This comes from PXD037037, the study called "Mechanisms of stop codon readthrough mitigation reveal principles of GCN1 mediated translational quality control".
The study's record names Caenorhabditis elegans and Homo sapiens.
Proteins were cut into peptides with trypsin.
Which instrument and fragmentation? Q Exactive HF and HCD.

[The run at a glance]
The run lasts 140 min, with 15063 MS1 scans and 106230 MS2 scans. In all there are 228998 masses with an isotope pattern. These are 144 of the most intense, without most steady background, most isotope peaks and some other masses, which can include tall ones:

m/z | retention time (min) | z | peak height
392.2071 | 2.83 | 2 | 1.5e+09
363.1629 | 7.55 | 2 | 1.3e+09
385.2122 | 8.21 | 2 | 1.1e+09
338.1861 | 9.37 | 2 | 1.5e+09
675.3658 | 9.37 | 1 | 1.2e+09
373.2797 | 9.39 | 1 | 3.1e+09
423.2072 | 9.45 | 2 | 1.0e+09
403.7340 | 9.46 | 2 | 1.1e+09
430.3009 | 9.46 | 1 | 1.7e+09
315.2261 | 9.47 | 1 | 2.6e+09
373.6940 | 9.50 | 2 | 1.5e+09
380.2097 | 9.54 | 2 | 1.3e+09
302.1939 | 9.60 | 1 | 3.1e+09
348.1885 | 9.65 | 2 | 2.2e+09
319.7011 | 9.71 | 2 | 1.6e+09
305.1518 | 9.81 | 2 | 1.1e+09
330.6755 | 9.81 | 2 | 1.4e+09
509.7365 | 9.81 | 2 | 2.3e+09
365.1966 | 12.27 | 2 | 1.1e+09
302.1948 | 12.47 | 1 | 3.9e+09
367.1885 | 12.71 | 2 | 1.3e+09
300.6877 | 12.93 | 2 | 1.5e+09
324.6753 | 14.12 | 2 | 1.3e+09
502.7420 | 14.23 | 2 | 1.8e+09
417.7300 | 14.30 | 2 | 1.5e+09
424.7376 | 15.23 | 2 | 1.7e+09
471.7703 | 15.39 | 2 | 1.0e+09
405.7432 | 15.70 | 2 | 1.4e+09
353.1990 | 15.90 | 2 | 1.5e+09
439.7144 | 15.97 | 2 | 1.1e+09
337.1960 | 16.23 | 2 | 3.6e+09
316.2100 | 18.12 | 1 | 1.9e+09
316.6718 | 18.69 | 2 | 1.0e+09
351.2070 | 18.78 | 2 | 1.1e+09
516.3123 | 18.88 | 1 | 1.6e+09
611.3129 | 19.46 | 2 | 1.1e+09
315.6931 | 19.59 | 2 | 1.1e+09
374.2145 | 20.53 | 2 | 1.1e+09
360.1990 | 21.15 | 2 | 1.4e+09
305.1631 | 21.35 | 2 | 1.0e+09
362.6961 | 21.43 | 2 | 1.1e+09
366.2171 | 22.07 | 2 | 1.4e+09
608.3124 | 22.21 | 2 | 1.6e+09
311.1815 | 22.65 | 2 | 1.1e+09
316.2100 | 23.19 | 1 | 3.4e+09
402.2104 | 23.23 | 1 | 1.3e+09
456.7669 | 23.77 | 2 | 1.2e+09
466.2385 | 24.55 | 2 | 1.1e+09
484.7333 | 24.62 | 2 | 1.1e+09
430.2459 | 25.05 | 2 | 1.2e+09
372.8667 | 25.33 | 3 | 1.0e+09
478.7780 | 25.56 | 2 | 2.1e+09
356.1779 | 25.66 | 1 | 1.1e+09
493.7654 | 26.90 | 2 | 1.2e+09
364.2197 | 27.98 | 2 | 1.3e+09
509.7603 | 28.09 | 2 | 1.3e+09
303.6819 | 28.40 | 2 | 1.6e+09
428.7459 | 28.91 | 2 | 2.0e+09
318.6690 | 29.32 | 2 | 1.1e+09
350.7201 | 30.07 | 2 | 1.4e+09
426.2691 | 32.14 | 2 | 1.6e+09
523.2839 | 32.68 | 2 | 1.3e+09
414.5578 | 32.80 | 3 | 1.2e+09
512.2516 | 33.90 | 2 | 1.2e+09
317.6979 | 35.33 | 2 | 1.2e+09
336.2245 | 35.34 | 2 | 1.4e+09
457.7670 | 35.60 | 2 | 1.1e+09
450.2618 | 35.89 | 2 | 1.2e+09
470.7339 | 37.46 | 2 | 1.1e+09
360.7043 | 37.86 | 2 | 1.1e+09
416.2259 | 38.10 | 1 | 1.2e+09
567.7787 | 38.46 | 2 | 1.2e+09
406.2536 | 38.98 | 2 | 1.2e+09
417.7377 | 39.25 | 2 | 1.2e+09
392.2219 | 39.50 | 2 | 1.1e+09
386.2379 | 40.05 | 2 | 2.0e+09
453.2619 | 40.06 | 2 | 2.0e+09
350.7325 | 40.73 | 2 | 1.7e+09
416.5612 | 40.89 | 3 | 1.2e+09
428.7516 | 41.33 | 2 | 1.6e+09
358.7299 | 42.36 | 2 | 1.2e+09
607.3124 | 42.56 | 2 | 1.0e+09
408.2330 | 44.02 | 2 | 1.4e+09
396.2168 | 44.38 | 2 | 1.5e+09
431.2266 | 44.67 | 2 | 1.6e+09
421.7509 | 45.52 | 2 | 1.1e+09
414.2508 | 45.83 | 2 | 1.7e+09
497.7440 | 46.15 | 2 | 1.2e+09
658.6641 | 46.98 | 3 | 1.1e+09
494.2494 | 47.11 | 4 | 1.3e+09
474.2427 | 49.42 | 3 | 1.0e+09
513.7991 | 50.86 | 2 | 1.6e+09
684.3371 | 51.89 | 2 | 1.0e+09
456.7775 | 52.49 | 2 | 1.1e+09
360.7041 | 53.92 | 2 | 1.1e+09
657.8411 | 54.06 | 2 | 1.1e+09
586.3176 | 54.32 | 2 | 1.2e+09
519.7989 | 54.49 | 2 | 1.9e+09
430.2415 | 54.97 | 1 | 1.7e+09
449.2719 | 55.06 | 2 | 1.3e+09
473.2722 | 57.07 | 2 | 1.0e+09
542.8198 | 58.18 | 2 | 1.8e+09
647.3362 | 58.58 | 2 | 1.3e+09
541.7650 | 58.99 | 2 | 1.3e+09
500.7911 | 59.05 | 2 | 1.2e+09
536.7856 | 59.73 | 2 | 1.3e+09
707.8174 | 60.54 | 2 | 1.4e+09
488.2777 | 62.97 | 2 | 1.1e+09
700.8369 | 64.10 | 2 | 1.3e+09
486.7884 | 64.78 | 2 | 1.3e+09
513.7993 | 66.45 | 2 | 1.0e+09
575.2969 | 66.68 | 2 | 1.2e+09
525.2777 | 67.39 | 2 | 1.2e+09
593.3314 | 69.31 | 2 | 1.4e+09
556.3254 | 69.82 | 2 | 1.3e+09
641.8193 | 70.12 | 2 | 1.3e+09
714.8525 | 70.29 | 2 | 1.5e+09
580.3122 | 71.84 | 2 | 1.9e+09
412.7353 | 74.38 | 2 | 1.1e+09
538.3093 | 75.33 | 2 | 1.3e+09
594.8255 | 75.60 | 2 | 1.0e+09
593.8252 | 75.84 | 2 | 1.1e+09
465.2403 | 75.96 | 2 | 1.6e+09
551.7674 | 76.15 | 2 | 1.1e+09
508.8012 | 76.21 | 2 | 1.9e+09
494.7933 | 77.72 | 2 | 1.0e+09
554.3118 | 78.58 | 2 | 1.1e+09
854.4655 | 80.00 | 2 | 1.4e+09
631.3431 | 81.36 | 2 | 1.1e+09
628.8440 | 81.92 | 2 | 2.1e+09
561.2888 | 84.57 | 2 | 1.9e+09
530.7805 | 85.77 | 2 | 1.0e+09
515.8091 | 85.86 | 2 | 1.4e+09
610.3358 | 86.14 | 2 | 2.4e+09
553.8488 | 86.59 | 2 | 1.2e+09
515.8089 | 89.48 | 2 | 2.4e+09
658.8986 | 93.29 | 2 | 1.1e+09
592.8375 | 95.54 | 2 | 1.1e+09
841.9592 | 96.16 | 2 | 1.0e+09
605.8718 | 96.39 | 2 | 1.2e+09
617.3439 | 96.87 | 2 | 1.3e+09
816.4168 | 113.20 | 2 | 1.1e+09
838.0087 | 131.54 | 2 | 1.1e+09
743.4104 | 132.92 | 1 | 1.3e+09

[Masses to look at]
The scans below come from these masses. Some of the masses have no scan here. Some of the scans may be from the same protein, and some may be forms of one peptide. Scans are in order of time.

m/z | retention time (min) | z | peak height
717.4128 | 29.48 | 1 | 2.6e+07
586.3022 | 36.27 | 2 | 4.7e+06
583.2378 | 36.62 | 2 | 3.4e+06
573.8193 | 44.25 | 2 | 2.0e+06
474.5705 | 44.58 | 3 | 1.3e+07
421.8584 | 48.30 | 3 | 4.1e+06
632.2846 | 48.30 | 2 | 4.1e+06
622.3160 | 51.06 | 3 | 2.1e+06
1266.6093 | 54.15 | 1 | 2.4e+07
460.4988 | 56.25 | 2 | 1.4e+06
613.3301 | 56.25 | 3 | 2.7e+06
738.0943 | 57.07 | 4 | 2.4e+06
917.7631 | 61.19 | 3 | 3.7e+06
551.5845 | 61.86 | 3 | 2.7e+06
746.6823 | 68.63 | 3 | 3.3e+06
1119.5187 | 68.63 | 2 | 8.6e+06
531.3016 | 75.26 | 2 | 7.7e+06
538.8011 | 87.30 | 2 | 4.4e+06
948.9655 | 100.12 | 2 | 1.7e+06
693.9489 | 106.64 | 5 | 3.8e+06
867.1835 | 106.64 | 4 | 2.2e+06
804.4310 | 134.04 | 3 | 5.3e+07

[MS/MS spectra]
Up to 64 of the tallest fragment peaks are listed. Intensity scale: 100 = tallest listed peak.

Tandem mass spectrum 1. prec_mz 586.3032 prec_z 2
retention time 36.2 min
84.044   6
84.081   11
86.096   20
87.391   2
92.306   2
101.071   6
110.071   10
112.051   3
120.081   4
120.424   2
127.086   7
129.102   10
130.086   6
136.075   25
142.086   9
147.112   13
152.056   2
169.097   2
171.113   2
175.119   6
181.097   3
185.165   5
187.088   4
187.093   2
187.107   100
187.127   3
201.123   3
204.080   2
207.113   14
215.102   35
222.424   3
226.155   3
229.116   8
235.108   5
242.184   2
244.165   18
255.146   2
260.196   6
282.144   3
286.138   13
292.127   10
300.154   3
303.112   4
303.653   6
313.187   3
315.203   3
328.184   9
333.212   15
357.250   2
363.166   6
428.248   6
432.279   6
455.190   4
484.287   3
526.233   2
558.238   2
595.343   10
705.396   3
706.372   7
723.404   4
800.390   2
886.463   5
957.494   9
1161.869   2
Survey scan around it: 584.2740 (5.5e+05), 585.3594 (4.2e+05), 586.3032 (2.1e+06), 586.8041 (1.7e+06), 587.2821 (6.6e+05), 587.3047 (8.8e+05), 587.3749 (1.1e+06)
Annotated peaks: 84.044 = immonium Q-NH3; 84.081 = immonium K-NH3; 101.071 = immonium Q; 129.102 = y1-H2O; 130.086 = y1-NH3; 136.075 = immonium Y; 147.112 = y1; 171.113 = VA internal; 187.107 = a2; 207.113 = AY-CO internal; 215.102 = b2; 235.108 = AY internal; 286.138 = b3; 292.127 = YQ internal; 315.203 = y2-H2O; 333.212 = y2; 363.166 = AYQ internal; 432.279 = y3; 455.190 = YQY internal; 595.343 = y4; 706.372 = y5-NH3; 723.404 = y5; 886.463 = y6; 957.494 = y7
Leading candidate: DVAYQYVK(cm)K (leaning, 75%)

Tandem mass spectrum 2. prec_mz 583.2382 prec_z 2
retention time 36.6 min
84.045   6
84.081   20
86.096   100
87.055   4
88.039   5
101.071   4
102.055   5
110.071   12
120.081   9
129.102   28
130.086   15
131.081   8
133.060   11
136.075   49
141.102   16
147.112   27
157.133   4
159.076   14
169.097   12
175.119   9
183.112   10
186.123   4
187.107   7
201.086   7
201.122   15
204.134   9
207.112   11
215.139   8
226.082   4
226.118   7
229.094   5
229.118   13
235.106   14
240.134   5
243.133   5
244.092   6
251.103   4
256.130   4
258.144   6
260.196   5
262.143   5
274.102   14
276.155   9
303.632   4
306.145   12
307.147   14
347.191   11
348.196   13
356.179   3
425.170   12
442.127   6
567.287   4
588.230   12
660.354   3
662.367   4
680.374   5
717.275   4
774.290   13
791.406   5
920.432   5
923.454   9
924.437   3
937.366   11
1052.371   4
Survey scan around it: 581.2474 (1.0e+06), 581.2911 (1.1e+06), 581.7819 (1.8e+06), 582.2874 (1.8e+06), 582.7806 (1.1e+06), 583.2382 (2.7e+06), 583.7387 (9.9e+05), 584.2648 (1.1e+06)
Annotated peaks: 84.045 = immonium E-H2O; 84.081 = immonium K-NH3; 86.096 = immonium L/I; 88.039 = immonium D; 102.055 = immonium E; 129.102 = y1-H2O; 130.086 = y1-NH3; 136.075 = immonium Y; 147.112 = y1; 201.122 = a2; 229.118 = b2; 262.143 = y2; 425.170 = y3; 442.127 = YM(diox)D internal; 588.230 = y4; 717.275 = y5; 774.290 = y6; 937.366 = y7; 1052.371 = y8
Leading candidate: IDYGEYM(diox)DK (fairly confident, 90%)

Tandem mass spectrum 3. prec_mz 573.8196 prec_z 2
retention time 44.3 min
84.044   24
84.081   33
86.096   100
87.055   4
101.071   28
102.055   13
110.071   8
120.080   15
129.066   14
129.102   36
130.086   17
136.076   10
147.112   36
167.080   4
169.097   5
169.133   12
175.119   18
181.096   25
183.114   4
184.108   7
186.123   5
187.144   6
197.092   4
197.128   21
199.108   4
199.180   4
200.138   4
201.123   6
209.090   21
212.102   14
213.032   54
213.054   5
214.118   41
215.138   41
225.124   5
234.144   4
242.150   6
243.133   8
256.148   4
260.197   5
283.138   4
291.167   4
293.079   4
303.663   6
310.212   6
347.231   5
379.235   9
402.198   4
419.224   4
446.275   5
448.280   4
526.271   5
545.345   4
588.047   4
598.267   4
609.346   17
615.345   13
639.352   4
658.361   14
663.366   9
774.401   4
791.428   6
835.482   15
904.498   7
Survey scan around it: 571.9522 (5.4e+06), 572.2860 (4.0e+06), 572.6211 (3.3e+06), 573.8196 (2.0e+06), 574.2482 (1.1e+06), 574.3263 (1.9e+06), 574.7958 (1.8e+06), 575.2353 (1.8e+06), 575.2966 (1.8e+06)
Annotated peaks: 84.044 = immonium E-H2O; 84.081 = immonium K-NH3; 86.096 = immonium L/I; 87.055 = immonium N; 101.071 = immonium Q; 102.055 = a1; 129.102 = y1-H2O; 130.086 = y1-NH3; 147.112 = y1; 215.138 = a2; 225.124 = b2-H2O; 243.133 = b2; 260.197 = y2; 347.231 = y3; 448.280 = y4; 663.366 = y6; 774.401 = y7-NH3; 791.428 = y7; 904.498 = y8
Leading candidate: EILQNTTSLK (confident, 99%)

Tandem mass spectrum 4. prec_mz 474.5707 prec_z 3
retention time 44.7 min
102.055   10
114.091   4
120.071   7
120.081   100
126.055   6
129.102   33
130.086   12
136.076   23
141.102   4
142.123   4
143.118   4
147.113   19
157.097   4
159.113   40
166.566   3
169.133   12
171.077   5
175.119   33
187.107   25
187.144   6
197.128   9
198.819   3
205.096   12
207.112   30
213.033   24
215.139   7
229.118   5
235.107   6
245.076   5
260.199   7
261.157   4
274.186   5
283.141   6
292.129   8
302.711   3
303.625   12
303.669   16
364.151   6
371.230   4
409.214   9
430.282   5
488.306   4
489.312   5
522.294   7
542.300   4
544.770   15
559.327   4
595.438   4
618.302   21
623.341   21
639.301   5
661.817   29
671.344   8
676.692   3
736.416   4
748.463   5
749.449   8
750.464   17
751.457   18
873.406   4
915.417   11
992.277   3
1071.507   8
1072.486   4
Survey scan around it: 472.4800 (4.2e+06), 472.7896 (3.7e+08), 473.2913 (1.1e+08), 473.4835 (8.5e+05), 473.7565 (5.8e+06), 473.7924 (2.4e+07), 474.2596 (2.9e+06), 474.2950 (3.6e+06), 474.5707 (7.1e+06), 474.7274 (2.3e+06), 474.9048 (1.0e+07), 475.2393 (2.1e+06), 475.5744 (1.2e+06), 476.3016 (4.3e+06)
Annotated peaks: 102.055 = immonium E; 120.081 = immonium F; 129.102 = GV-CO internal; 157.097 = GV internal; 159.113 = a2; 175.119 = y1; 187.107 = b2; 205.096 = FG internal; 207.112 = SF-CO internal; 235.107 = SF internal; 245.076 = DE internal; 274.186 = y2; 292.129 = SFG internal; 409.214 = y6++; 430.282 = y3; 542.300 = y4-NH3; 544.770 = y9++; 559.327 = y4; 618.302 = y10++; 661.817 = y11++; 671.344 = y5-NH3; 915.417 = y7-NH3; 1071.507 = y9-NH3
Leading candidate: VSFGVDEEERVR (confident, 99%)

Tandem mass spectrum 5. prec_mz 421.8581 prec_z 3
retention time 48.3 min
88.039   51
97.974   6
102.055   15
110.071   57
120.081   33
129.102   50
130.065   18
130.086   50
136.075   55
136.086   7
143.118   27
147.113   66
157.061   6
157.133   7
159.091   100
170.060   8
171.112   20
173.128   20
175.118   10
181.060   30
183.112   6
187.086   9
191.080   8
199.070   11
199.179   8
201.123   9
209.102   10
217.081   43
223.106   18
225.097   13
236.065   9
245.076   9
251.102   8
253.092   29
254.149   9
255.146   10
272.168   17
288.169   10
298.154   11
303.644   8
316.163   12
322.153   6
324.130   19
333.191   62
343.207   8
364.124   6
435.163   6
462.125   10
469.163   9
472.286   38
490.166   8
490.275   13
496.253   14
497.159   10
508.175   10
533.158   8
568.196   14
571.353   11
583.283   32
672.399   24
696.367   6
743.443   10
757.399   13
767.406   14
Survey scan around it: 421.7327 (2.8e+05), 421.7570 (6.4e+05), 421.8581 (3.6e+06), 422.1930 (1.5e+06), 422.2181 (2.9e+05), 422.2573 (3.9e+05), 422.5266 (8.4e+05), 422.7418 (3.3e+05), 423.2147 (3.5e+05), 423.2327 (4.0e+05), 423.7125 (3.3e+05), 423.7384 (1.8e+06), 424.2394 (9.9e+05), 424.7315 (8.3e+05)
Annotated peaks: 88.039 = a1; 102.055 = immonium E; 110.071 = immonium H; 129.102 = y1-H2O; 130.086 = y1-NH3; 136.075 = immonium Y; 147.113 = y1; 159.091 = immonium W; 173.128 = LS-CO internal; 183.112 = LS-H2O internal; 201.123 = LS internal; 209.102 = HA internal; 217.081 = a2; 223.106 = SY-CO internal; 225.097 = DH-CO internal; 245.076 = b2; 251.102 = SY internal; 253.092 = DH internal; 316.163 = y2-NH3; 324.130 = DHA internal; 333.191 = y2; 469.163 = a4; 496.253 = y3; 497.159 = b4; 568.196 = b5; 583.283 = y4; 696.367 = y5; 767.406 = y6
Leading candidate: DEDHALSYWK (confident, 99%)

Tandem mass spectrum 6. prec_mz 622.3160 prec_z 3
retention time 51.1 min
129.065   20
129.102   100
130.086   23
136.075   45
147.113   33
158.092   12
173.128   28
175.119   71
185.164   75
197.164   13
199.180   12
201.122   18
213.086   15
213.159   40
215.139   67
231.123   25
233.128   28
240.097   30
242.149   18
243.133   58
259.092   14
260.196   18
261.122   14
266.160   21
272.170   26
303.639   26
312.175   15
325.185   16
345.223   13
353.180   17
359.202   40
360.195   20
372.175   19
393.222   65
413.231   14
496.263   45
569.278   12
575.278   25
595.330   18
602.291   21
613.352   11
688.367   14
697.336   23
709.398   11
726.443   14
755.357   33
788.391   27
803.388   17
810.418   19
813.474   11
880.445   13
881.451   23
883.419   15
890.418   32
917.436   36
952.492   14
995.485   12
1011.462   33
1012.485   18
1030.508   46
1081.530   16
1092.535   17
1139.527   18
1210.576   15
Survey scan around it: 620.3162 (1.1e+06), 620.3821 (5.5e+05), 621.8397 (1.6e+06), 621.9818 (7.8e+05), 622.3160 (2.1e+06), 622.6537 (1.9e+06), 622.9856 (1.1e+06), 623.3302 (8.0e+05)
Annotated peaks: 129.102 = y1-H2O; 130.086 = y1-NH3; 136.075 = immonium Y; 147.113 = y1; 260.196 = y2; 266.160 = b2; 569.278 = b10-H2O++; 709.398 = y6; 880.445 = y8; 881.451 = y8 iso1; 995.485 = y9; 1092.535 = y10
Leading candidate: KHPYVFPDGNANTYIK as its M+1 isotope (fairly confident, 90%)

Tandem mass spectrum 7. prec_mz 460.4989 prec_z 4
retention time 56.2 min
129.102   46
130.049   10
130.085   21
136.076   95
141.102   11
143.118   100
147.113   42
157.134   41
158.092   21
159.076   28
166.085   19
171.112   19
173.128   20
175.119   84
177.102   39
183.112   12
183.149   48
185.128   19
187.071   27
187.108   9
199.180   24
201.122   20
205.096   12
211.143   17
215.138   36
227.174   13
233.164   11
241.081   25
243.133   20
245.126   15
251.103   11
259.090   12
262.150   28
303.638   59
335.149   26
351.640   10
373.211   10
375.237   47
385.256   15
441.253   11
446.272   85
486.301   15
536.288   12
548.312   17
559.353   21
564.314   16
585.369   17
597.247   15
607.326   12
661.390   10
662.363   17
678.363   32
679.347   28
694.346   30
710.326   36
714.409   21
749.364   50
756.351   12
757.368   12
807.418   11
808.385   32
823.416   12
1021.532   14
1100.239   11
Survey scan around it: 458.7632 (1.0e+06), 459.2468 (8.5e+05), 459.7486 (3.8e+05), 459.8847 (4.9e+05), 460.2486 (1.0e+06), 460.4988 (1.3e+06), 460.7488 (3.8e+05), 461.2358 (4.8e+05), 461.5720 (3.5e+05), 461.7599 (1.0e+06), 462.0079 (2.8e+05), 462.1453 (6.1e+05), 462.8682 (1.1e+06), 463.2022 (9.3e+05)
Annotated peaks: 158.092 = y1-NH3; 175.119 = y1; 245.126 = y2-NH3; 262.150 = y2; 375.237 = y3; 446.272 = y4; 536.288 = b4; 559.353 = y5; 607.326 = b5; 678.363 = b6; 823.416 = b15-H2O++; 1021.532 = b9
Leading candidate: LREHAATLEEELALSR as its M+1 isotope (confident, 99%)

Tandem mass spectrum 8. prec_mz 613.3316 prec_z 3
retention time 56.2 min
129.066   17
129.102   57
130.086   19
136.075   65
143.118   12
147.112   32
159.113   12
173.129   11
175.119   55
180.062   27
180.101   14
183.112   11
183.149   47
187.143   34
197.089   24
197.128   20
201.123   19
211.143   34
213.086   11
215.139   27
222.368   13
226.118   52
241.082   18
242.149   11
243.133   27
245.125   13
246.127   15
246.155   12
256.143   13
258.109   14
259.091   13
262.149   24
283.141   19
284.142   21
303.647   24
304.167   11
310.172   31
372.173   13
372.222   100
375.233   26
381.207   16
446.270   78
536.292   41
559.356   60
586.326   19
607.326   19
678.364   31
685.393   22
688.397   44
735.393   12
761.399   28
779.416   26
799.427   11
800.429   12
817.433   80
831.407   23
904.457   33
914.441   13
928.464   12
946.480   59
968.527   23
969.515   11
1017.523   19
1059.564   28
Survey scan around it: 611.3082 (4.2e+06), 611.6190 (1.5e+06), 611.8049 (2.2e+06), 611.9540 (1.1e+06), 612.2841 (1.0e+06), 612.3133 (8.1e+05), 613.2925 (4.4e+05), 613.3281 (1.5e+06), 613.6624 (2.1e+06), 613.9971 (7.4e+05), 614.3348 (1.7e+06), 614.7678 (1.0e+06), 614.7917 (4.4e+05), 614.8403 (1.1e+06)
Annotated peaks: 175.119 = y1; 245.125 = y2-NH3; 262.149 = y2; 304.167 = b5++; 372.173 = LEE internal; 375.233 = y3; 381.207 = b7-H2O++; 446.270 = y4; 536.292 = b4; 559.356 = y5; 607.326 = b5; 678.364 = b6; 688.397 = y6; 761.399 = b7-H2O; 779.416 = b7; 799.427 = y7-H2O; 817.433 = y7; 928.464 = y8-H2O; 946.480 = y8; 1059.564 = y9
Leading candidate: LREHAATLEEELALSR (confident, 99%)

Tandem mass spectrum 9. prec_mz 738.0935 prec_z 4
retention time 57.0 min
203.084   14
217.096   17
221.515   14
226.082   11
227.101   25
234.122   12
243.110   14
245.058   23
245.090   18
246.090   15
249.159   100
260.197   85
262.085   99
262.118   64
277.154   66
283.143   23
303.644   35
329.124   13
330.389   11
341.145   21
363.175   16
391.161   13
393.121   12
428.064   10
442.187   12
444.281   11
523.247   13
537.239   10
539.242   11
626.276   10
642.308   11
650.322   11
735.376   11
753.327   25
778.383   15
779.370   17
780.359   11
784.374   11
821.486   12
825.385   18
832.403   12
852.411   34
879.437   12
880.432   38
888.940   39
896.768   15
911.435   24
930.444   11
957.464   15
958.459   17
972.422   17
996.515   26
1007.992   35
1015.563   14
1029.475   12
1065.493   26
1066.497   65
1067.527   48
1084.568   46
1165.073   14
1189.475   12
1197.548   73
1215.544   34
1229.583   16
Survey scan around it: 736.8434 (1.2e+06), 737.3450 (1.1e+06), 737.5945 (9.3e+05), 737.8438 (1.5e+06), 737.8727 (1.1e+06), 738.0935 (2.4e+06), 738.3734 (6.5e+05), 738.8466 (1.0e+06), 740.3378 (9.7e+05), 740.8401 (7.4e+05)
Annotated peaks: 245.058 = b2-NH3; 262.085 = b2; 329.124 = b3-CH4SO; 341.145 = PEN internal; 393.121 = b3; 442.187 = PENT internal; 642.308 = PENTVT internal; 852.411 = y22+++; 880.432 = y15-NH3++; 888.940 = y15++; 957.464 = y16++; 996.515 = y9; 1007.992 = y17++; 1165.073 = y20++; 1229.583 = y21++
Leading candidate: NM(ox)MPENTVTHPERPWDQGGITHLDR as its M+2 isotope (fairly confident, 85%) or NMM(ox)PENTVTHPERPWDQGGITHLDR as its M+2 isotope (doubtful, 5%)

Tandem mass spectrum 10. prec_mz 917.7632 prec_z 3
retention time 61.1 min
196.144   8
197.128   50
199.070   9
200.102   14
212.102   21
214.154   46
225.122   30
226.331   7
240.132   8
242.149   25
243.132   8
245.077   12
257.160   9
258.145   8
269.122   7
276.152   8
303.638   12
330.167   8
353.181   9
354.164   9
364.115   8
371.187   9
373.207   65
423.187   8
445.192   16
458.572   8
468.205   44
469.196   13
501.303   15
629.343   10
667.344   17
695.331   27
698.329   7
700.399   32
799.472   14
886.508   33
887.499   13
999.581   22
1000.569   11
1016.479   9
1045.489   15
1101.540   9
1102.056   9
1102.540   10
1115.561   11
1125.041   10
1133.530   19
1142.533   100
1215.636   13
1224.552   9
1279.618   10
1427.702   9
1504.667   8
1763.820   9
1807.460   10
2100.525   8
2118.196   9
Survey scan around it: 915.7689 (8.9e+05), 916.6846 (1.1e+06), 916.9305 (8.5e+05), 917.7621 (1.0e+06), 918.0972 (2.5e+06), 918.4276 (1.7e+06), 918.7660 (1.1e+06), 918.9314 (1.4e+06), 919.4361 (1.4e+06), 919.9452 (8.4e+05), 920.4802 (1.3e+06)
Annotated peaks: 200.102 = AQ internal; 212.102 = PN internal; 214.154 = a2; 225.122 = b2-NH3; 242.149 = b2; 243.132 = LE internal; 245.077 = ED internal; 257.160 = QK internal; 258.145 = y2-H2O; 269.122 = PNG internal; 276.152 = y2; 330.167 = SEL internal; 353.181 = b3-H2O; 354.164 = b3-NH3; 364.115 = EM(ox)S internal; 371.187 = b3; 373.207 = y3; 468.205 = b4-H2O; 469.196 = b4-NH3; 501.303 = y4; 700.399 = y6; 799.472 = y7; 886.508 = y8; 999.581 = y9; 1101.540 = y21-CH4SO++; 1125.041 = y21-NH3++; 1133.530 = y21++; 1215.636 = y11; 1763.820 = y16
Leading candidate: QLEDPNGSFSNAEM(ox)SELSVAQKPEK (confident, 99%)

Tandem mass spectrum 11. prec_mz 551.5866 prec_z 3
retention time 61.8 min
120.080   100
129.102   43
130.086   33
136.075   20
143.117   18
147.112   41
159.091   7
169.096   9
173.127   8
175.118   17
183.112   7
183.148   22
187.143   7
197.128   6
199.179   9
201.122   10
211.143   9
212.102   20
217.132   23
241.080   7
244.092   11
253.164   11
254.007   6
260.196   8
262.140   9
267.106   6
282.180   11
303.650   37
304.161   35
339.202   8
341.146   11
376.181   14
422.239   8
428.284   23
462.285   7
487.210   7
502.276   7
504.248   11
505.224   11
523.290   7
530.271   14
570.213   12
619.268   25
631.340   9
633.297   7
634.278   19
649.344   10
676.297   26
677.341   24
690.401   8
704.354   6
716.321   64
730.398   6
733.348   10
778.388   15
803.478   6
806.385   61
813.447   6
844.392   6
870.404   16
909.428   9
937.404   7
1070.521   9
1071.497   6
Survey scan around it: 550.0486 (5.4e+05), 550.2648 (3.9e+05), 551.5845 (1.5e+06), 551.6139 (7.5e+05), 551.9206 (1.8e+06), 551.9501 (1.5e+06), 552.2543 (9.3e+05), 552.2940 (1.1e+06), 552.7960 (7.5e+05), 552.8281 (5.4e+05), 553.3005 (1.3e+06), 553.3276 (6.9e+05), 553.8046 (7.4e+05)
Annotated peaks: -
Leading candidate: unknown

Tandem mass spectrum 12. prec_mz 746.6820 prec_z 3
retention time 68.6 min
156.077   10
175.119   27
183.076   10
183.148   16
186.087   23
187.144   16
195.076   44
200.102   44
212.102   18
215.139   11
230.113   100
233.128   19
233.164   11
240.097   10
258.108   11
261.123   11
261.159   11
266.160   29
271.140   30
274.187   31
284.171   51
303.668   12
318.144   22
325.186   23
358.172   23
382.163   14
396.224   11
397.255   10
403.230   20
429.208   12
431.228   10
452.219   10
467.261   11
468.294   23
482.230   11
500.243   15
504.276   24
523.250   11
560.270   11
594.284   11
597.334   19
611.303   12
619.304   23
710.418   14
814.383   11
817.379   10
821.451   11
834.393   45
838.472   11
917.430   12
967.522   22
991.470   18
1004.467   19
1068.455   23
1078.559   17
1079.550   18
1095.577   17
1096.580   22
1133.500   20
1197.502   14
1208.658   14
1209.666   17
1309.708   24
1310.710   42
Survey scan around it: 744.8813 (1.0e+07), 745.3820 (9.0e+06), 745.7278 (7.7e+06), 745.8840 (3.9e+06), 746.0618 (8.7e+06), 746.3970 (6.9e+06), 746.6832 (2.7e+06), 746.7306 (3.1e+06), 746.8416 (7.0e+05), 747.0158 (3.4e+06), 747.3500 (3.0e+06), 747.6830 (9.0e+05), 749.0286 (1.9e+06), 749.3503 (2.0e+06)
Annotated peaks: 175.119 = y1; 274.187 = y2; 318.144 = PYG internal; 325.186 = PLN internal; 396.224 = PLNA internal; 403.230 = y3; 431.228 = PYGI internal; 467.261 = PLNAA internal; 504.276 = y4; 523.250 = b6-NH3; 560.270 = PYGIE internal; 594.284 = b7-NH3; 619.304 = y5; 834.393 = y7; 917.430 = y8-CH4SO; 1004.467 = y9-CH4SO; 1068.455 = y9; 1133.500 = y10-CH4SO; 1197.502 = y10
Leading candidate: GSPLNAAPYGIESM(ox)SQDTEVR (fairly confident, 90%)
Another precursor seems to contribute: TQQAAQANITLQEQIEAIHK, 3+, precursor 745.73. Ions: 230.113 = b2; 284.171 = y2; 358.172 = b3; 397.255 = y3; 429.208 = b4; 468.294 = y4; 500.243 = b5; 597.334 = y5; 710.418 = y6; 838.472 = y7; 967.522 = y8; 1095.577 = y9; 1208.658 = y10; 1309.708 = y11

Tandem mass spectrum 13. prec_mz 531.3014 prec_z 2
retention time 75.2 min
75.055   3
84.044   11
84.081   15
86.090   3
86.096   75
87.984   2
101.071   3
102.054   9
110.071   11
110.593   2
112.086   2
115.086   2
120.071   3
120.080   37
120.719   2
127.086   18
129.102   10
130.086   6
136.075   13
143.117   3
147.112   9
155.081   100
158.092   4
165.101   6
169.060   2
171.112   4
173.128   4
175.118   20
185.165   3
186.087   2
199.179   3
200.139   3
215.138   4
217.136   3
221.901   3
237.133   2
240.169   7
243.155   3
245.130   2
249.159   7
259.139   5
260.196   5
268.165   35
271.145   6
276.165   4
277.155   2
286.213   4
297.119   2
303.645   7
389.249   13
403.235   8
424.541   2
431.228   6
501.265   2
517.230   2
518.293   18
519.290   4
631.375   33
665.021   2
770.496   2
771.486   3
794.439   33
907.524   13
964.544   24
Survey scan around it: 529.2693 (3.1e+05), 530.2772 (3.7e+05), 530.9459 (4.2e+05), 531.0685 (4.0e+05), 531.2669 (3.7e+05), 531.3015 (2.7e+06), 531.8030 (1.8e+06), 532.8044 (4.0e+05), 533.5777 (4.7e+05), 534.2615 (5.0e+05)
Annotated peaks: 84.044 = immonium E-H2O; 86.096 = immonium L/I; 102.054 = immonium E; 112.086 = immonium R-NH3; 127.086 = a2; 136.075 = immonium Y; 143.117 = GL-CO internal; 155.081 = b2; 158.092 = y1-NH3; 171.112 = GL internal; 175.118 = y1; 215.138 = LT internal; 240.169 = a3; 249.159 = LY-CO internal; 259.139 = y2-NH3; 268.165 = b3; 276.165 = y2; 277.155 = LY internal; 389.249 = y3; 403.235 = a4; 431.228 = b4; 501.265 = y4-NH3; 518.293 = y4; 631.375 = y5; 794.439 = y6; 907.524 = y7; 964.544 = y8
Leading candidate: PGLYLELTR (confident, 99%)

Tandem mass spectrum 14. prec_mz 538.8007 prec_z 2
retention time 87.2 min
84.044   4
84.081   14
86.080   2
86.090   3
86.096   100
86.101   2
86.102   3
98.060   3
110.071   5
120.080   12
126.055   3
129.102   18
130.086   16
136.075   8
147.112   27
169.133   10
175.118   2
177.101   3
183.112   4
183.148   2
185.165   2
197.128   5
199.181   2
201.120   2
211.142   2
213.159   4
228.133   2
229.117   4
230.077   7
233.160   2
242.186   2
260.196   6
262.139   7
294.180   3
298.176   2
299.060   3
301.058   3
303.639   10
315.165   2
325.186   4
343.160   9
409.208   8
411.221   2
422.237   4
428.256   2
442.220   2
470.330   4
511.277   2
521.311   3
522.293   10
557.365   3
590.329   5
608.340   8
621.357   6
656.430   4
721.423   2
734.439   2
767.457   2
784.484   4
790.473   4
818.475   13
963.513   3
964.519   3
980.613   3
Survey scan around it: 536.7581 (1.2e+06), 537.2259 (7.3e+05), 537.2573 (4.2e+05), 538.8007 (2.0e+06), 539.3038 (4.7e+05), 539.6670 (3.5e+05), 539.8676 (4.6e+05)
Annotated peaks: -
Leading candidate: none found

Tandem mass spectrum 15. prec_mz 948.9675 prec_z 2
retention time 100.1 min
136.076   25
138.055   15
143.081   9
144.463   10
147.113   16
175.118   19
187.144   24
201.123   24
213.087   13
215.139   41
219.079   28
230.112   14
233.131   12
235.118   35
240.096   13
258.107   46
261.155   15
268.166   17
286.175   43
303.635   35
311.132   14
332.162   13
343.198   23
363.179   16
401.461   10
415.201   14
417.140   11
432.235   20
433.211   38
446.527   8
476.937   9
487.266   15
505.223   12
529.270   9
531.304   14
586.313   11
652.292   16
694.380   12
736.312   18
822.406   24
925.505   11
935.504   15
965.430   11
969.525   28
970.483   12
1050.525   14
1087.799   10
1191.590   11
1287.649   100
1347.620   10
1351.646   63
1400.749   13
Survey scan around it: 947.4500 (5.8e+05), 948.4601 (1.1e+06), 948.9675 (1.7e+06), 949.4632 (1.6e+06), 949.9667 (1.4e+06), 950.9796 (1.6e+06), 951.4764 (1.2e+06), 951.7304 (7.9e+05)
Annotated peaks: 136.076 = immonium Y; 175.118 = y1; 187.144 = a2; 215.139 = b2; 268.166 = b3-H2O; 286.175 = b3; 332.162 = LAM(ox) internal; 415.201 = b4-H2O; 432.235 = y3; 433.211 = b4; 531.304 = y4; 935.504 = y7; 1050.525 = y8; 1287.649 = y11-CH4SO; 1351.646 = y11
Leading candidate: TLAM(ox)LPGM(ox)DLQYVAWR (confident, 99%)

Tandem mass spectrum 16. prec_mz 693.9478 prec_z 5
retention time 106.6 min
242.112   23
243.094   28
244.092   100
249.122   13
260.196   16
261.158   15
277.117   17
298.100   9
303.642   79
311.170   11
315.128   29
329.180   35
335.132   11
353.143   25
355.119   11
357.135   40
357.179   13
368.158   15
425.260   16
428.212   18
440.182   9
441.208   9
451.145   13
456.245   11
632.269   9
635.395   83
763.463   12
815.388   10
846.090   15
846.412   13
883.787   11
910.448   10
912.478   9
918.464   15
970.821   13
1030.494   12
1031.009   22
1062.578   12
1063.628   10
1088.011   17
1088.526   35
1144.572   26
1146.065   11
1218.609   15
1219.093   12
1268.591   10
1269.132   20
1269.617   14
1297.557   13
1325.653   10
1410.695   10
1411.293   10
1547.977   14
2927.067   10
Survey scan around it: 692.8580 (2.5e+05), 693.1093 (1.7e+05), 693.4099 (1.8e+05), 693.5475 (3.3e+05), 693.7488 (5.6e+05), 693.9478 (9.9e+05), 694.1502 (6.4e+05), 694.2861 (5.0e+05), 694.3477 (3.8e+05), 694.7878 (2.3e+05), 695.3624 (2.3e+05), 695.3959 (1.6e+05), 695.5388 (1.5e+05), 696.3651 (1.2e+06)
Annotated peaks: 244.092 = b3; 261.158 = y4-NH3++; 329.180 = a4; 357.179 = b4; 425.260 = y3; 428.212 = b5; 635.395 = y5; 763.463 = y6; 815.388 = b9; 846.412 = y20+++; 910.448 = b10-H2O; 1031.009 = y16++; 1088.526 = y17++; 1218.609 = y19++; 1269.132 = y20++; 1325.653 = y21++
Leading candidate: GADIAQGTTLTFLDSHC(cam)EVN(deam)RDWLQPLLHR as its M+1 isotope (tentative, 45%) or GADIAQGTTLTFLDSHC(cam)EVNRDWLQPLLHR as its M+2 isotope (tentative, 40%)

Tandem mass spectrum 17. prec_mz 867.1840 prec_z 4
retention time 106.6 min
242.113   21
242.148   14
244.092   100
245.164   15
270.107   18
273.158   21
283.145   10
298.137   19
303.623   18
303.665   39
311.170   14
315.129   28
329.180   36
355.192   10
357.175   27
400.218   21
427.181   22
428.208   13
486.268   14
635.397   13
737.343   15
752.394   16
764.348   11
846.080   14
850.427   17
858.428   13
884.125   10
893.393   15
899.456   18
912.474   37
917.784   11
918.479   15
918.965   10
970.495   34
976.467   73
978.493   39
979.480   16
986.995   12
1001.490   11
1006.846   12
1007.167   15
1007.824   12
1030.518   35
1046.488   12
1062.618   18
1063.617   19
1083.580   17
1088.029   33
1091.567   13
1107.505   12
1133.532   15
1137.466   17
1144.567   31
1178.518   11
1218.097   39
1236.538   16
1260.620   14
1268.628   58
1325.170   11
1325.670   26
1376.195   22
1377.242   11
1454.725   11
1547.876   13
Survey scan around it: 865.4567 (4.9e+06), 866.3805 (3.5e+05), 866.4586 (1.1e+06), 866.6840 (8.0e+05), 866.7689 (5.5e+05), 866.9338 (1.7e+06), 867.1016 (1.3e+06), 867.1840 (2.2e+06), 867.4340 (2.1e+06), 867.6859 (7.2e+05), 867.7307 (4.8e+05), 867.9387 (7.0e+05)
Annotated peaks: 244.092 = b3; 329.180 = a4; 357.175 = b4; 400.218 = a5; 428.208 = b5; 635.397 = y5; 846.080 = y20+++; 918.479 = y14++; 978.493 = y15-NH3++; 986.995 = y15++; 1030.518 = y16++; 1062.618 = y8; 1063.617 = y8 iso1; 1088.029 = y17++; 1144.567 = y18++; 1218.097 = y19++; 1268.628 = y20++; 1325.170 = y21++; 1325.670 = y21++ iso1; 1454.725 = y24++
Leading candidate: GADIAQGTTLTFLDSHC(cam)EVNRDWLQPLLHR as its M+2 isotope (fairly confident, 90%)

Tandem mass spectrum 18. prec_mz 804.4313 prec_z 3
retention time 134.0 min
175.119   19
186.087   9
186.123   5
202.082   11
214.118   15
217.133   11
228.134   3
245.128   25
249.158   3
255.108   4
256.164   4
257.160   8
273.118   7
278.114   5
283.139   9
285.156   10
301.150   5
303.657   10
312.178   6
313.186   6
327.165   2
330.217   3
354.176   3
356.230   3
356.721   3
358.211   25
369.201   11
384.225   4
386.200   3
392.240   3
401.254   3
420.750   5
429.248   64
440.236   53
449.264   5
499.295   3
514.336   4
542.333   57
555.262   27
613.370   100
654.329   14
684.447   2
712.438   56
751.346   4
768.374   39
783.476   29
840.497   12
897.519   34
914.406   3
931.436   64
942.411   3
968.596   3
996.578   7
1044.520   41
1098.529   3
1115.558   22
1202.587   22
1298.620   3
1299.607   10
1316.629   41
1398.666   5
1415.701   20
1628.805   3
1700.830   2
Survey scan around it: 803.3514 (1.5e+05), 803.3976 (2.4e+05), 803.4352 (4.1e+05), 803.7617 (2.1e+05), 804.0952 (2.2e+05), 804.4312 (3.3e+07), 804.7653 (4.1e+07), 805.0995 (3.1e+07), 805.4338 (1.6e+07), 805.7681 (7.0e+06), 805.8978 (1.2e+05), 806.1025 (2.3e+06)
Annotated peaks: 175.119 = y1; 257.160 = a3; 285.156 = b3; 356.230 = a4; 384.225 = b4
Leading candidate: NGLVATEVLM(ox)WFYVGEIIGKR (doubtful, 30%) or RVM(ox)LWDVQSGQMLRLLVGHR as its M+1 isotope (doubtful, 10%)

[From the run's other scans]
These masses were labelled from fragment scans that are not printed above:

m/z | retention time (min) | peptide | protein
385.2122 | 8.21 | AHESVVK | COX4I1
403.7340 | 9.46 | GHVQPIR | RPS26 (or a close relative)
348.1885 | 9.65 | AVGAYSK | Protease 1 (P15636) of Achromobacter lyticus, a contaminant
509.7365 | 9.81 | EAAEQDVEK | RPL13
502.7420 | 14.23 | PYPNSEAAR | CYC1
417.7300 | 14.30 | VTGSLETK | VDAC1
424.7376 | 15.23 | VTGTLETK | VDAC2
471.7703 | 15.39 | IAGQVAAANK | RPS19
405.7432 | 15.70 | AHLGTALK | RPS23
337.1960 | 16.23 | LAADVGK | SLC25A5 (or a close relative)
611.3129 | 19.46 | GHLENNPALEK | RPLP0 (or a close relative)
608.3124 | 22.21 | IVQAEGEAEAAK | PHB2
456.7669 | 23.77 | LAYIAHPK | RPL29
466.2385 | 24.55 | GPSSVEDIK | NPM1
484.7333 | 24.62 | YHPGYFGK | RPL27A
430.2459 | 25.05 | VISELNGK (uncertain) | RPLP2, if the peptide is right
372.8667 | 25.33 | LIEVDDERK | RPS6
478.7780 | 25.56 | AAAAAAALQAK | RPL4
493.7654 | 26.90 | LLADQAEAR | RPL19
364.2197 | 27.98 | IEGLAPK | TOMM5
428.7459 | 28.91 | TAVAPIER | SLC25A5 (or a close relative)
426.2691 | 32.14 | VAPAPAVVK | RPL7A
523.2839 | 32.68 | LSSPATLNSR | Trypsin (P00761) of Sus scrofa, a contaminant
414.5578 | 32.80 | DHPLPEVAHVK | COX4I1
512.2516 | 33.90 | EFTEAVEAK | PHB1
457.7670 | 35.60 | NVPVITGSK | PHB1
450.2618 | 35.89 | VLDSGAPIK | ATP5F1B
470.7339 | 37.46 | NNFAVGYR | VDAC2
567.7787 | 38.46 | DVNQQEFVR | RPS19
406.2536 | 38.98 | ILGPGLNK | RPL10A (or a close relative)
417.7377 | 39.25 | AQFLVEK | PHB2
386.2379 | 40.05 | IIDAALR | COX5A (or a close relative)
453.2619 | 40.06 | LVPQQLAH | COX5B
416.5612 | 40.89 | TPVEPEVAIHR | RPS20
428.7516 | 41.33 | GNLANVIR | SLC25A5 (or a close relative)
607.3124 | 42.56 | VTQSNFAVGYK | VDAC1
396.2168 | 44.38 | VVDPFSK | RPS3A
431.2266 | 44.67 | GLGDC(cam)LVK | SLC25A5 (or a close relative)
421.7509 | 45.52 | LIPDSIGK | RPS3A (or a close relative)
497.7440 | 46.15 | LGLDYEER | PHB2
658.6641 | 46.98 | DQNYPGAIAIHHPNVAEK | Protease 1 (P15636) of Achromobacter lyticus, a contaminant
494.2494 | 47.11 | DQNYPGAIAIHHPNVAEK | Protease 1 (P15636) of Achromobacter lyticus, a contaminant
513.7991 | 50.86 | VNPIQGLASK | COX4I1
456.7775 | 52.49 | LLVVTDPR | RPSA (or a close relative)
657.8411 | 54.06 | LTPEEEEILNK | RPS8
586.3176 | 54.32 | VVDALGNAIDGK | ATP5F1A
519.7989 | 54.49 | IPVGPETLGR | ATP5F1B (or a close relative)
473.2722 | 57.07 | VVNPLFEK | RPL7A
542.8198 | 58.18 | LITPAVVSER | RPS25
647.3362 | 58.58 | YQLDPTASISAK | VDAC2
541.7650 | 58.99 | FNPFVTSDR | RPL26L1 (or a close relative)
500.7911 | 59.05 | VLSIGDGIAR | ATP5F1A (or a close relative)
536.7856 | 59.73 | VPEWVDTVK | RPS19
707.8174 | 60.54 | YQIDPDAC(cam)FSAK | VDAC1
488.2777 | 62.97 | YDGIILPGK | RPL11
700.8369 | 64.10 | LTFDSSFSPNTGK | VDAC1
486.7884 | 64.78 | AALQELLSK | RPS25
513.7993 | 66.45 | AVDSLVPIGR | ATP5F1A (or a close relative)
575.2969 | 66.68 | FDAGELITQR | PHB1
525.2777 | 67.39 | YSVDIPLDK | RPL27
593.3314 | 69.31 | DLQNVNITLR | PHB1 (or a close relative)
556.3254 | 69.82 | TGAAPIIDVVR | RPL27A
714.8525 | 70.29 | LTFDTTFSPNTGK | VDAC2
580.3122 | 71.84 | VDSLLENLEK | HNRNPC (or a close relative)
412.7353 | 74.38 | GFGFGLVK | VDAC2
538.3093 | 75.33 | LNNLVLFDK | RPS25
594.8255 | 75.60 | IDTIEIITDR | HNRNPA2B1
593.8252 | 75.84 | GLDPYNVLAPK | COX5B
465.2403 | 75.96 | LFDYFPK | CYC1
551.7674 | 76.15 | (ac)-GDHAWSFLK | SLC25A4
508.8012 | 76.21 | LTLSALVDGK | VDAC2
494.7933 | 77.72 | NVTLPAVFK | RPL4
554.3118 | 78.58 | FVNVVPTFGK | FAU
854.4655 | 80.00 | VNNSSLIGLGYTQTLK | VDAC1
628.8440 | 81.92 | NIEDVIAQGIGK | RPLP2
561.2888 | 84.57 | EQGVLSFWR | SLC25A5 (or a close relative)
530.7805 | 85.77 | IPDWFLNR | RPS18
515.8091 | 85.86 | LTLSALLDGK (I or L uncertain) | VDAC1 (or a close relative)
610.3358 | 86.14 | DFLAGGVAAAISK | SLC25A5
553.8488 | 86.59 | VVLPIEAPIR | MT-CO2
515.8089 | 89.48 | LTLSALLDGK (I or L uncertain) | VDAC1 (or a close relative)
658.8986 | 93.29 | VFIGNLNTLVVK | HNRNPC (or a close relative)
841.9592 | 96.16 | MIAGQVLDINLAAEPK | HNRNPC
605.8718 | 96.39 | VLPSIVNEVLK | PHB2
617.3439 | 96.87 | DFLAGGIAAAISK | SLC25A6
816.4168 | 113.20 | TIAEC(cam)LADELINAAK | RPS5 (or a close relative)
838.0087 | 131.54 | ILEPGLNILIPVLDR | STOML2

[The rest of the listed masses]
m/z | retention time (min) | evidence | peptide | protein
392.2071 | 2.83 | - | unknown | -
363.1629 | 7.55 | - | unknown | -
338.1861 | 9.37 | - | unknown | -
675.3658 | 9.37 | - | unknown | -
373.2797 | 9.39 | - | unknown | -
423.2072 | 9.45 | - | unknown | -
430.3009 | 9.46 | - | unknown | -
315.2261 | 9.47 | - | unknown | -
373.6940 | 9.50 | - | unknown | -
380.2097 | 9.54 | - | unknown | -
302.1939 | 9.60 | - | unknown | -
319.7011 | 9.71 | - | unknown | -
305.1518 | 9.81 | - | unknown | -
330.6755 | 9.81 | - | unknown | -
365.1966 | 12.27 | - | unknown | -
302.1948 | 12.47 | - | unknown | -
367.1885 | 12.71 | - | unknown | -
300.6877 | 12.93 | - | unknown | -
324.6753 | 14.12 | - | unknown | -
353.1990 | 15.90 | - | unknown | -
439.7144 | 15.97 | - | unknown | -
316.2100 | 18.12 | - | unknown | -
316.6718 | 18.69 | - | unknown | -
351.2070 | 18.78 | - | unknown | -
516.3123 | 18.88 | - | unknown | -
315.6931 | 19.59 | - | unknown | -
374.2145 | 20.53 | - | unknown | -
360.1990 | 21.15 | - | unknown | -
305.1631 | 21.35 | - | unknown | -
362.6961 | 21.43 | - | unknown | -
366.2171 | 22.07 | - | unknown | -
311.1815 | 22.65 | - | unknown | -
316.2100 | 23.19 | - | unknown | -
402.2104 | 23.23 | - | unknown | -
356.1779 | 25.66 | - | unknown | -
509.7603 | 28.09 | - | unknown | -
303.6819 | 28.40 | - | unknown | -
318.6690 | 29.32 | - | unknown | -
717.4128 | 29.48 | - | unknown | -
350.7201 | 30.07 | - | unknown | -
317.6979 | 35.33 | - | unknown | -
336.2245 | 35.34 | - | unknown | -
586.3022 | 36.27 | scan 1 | DVAYQYVK(cm)K (uncertain) | SSBP1, if the peptide is right
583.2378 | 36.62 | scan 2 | IDYGEYM(diox)DK | SSBP1
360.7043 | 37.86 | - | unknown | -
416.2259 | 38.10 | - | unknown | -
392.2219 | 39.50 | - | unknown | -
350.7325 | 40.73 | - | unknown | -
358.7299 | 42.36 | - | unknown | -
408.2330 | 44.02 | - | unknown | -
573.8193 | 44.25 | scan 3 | EILQNTTSLK | UTP20
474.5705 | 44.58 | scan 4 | VSFGVDEEERVR | CHCHD6
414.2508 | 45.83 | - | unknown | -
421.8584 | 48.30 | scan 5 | DEDHALSYWK | PTPN1
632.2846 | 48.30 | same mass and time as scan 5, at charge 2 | DEDHALSYWK | PTPN1
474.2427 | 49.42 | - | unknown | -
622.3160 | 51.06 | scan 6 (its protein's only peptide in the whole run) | KHPYVFPDGNANTYIK as its M+1 isotope | GALNT14 (rests on one peptide)
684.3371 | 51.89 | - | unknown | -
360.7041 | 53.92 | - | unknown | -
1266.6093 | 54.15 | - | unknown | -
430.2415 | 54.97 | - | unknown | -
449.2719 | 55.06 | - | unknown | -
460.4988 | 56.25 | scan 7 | LREHAATLEEELALSR as its M+1 isotope | POMGNT2
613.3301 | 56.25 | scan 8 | LREHAATLEEELALSR | POMGNT2
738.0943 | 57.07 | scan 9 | NM(ox)MPENTVTHPERPWDQGGITHLDR as its M+2 isotope (site uncertain) | POMGNT2
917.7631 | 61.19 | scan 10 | QLEDPNGSFSNAEM(ox)SELSVAQKPEK | ZC3H14
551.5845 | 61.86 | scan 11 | unknown | -
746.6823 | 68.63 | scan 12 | GSPLNAAPYGIESM(ox)SQDTEVR | PTPN1
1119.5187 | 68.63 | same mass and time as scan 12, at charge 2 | GSPLNAAPYGIESM(ox)SQDTEVR | PTPN1
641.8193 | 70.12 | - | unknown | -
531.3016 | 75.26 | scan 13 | PGLYLELTR | MANEA
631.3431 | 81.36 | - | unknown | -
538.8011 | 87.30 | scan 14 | unknown | -
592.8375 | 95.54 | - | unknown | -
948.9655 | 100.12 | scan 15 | TLAM(ox)LPGM(ox)DLQYVAWR | POMGNT2
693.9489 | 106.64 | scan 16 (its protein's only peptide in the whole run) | GADIAQGTTLTFLDSHC(cam)EVN(deam)RDWLQPLLHR as its M+1 isotope (uncertain) | GALNT14 (rests on one peptide)
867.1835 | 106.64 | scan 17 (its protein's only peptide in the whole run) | GADIAQGTTLTFLDSHC(cam)EVNRDWLQPLLHR as its M+2 isotope | GALNT14 (rests on one peptide)
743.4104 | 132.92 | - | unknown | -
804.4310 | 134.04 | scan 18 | NGLVATEVLM(ox)WFYVGEIIGKR (only a guess) | ATP5MG, if the peptide is right

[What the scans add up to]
- Scans 5 and 12: 2 peptides of Tyrosine-protein phosphatase non-receptor type 1 (PTPN1, P18031, Homo sapiens). These scans cover residues 351-371 and 398-407 of its 435 residues.
- Scans 6, 16 and 17: 2 peptides of Polypeptide N-acetylgalactosaminyltransferase 14 (GALNT14, Q96FL9, Homo sapiens). These scans cover residues 186-215 and 338-353 of its 552 residues.
- Scans 7, 8, 9 and 15: 3 peptides of Protein O-linked-mannose beta-1,4-N-acetylglucosaminyltransferase 2 (POMGNT2, Q8NAT1, Homo sapiens). These scans cover residues 25-40 and 379-419 of its 580 residues.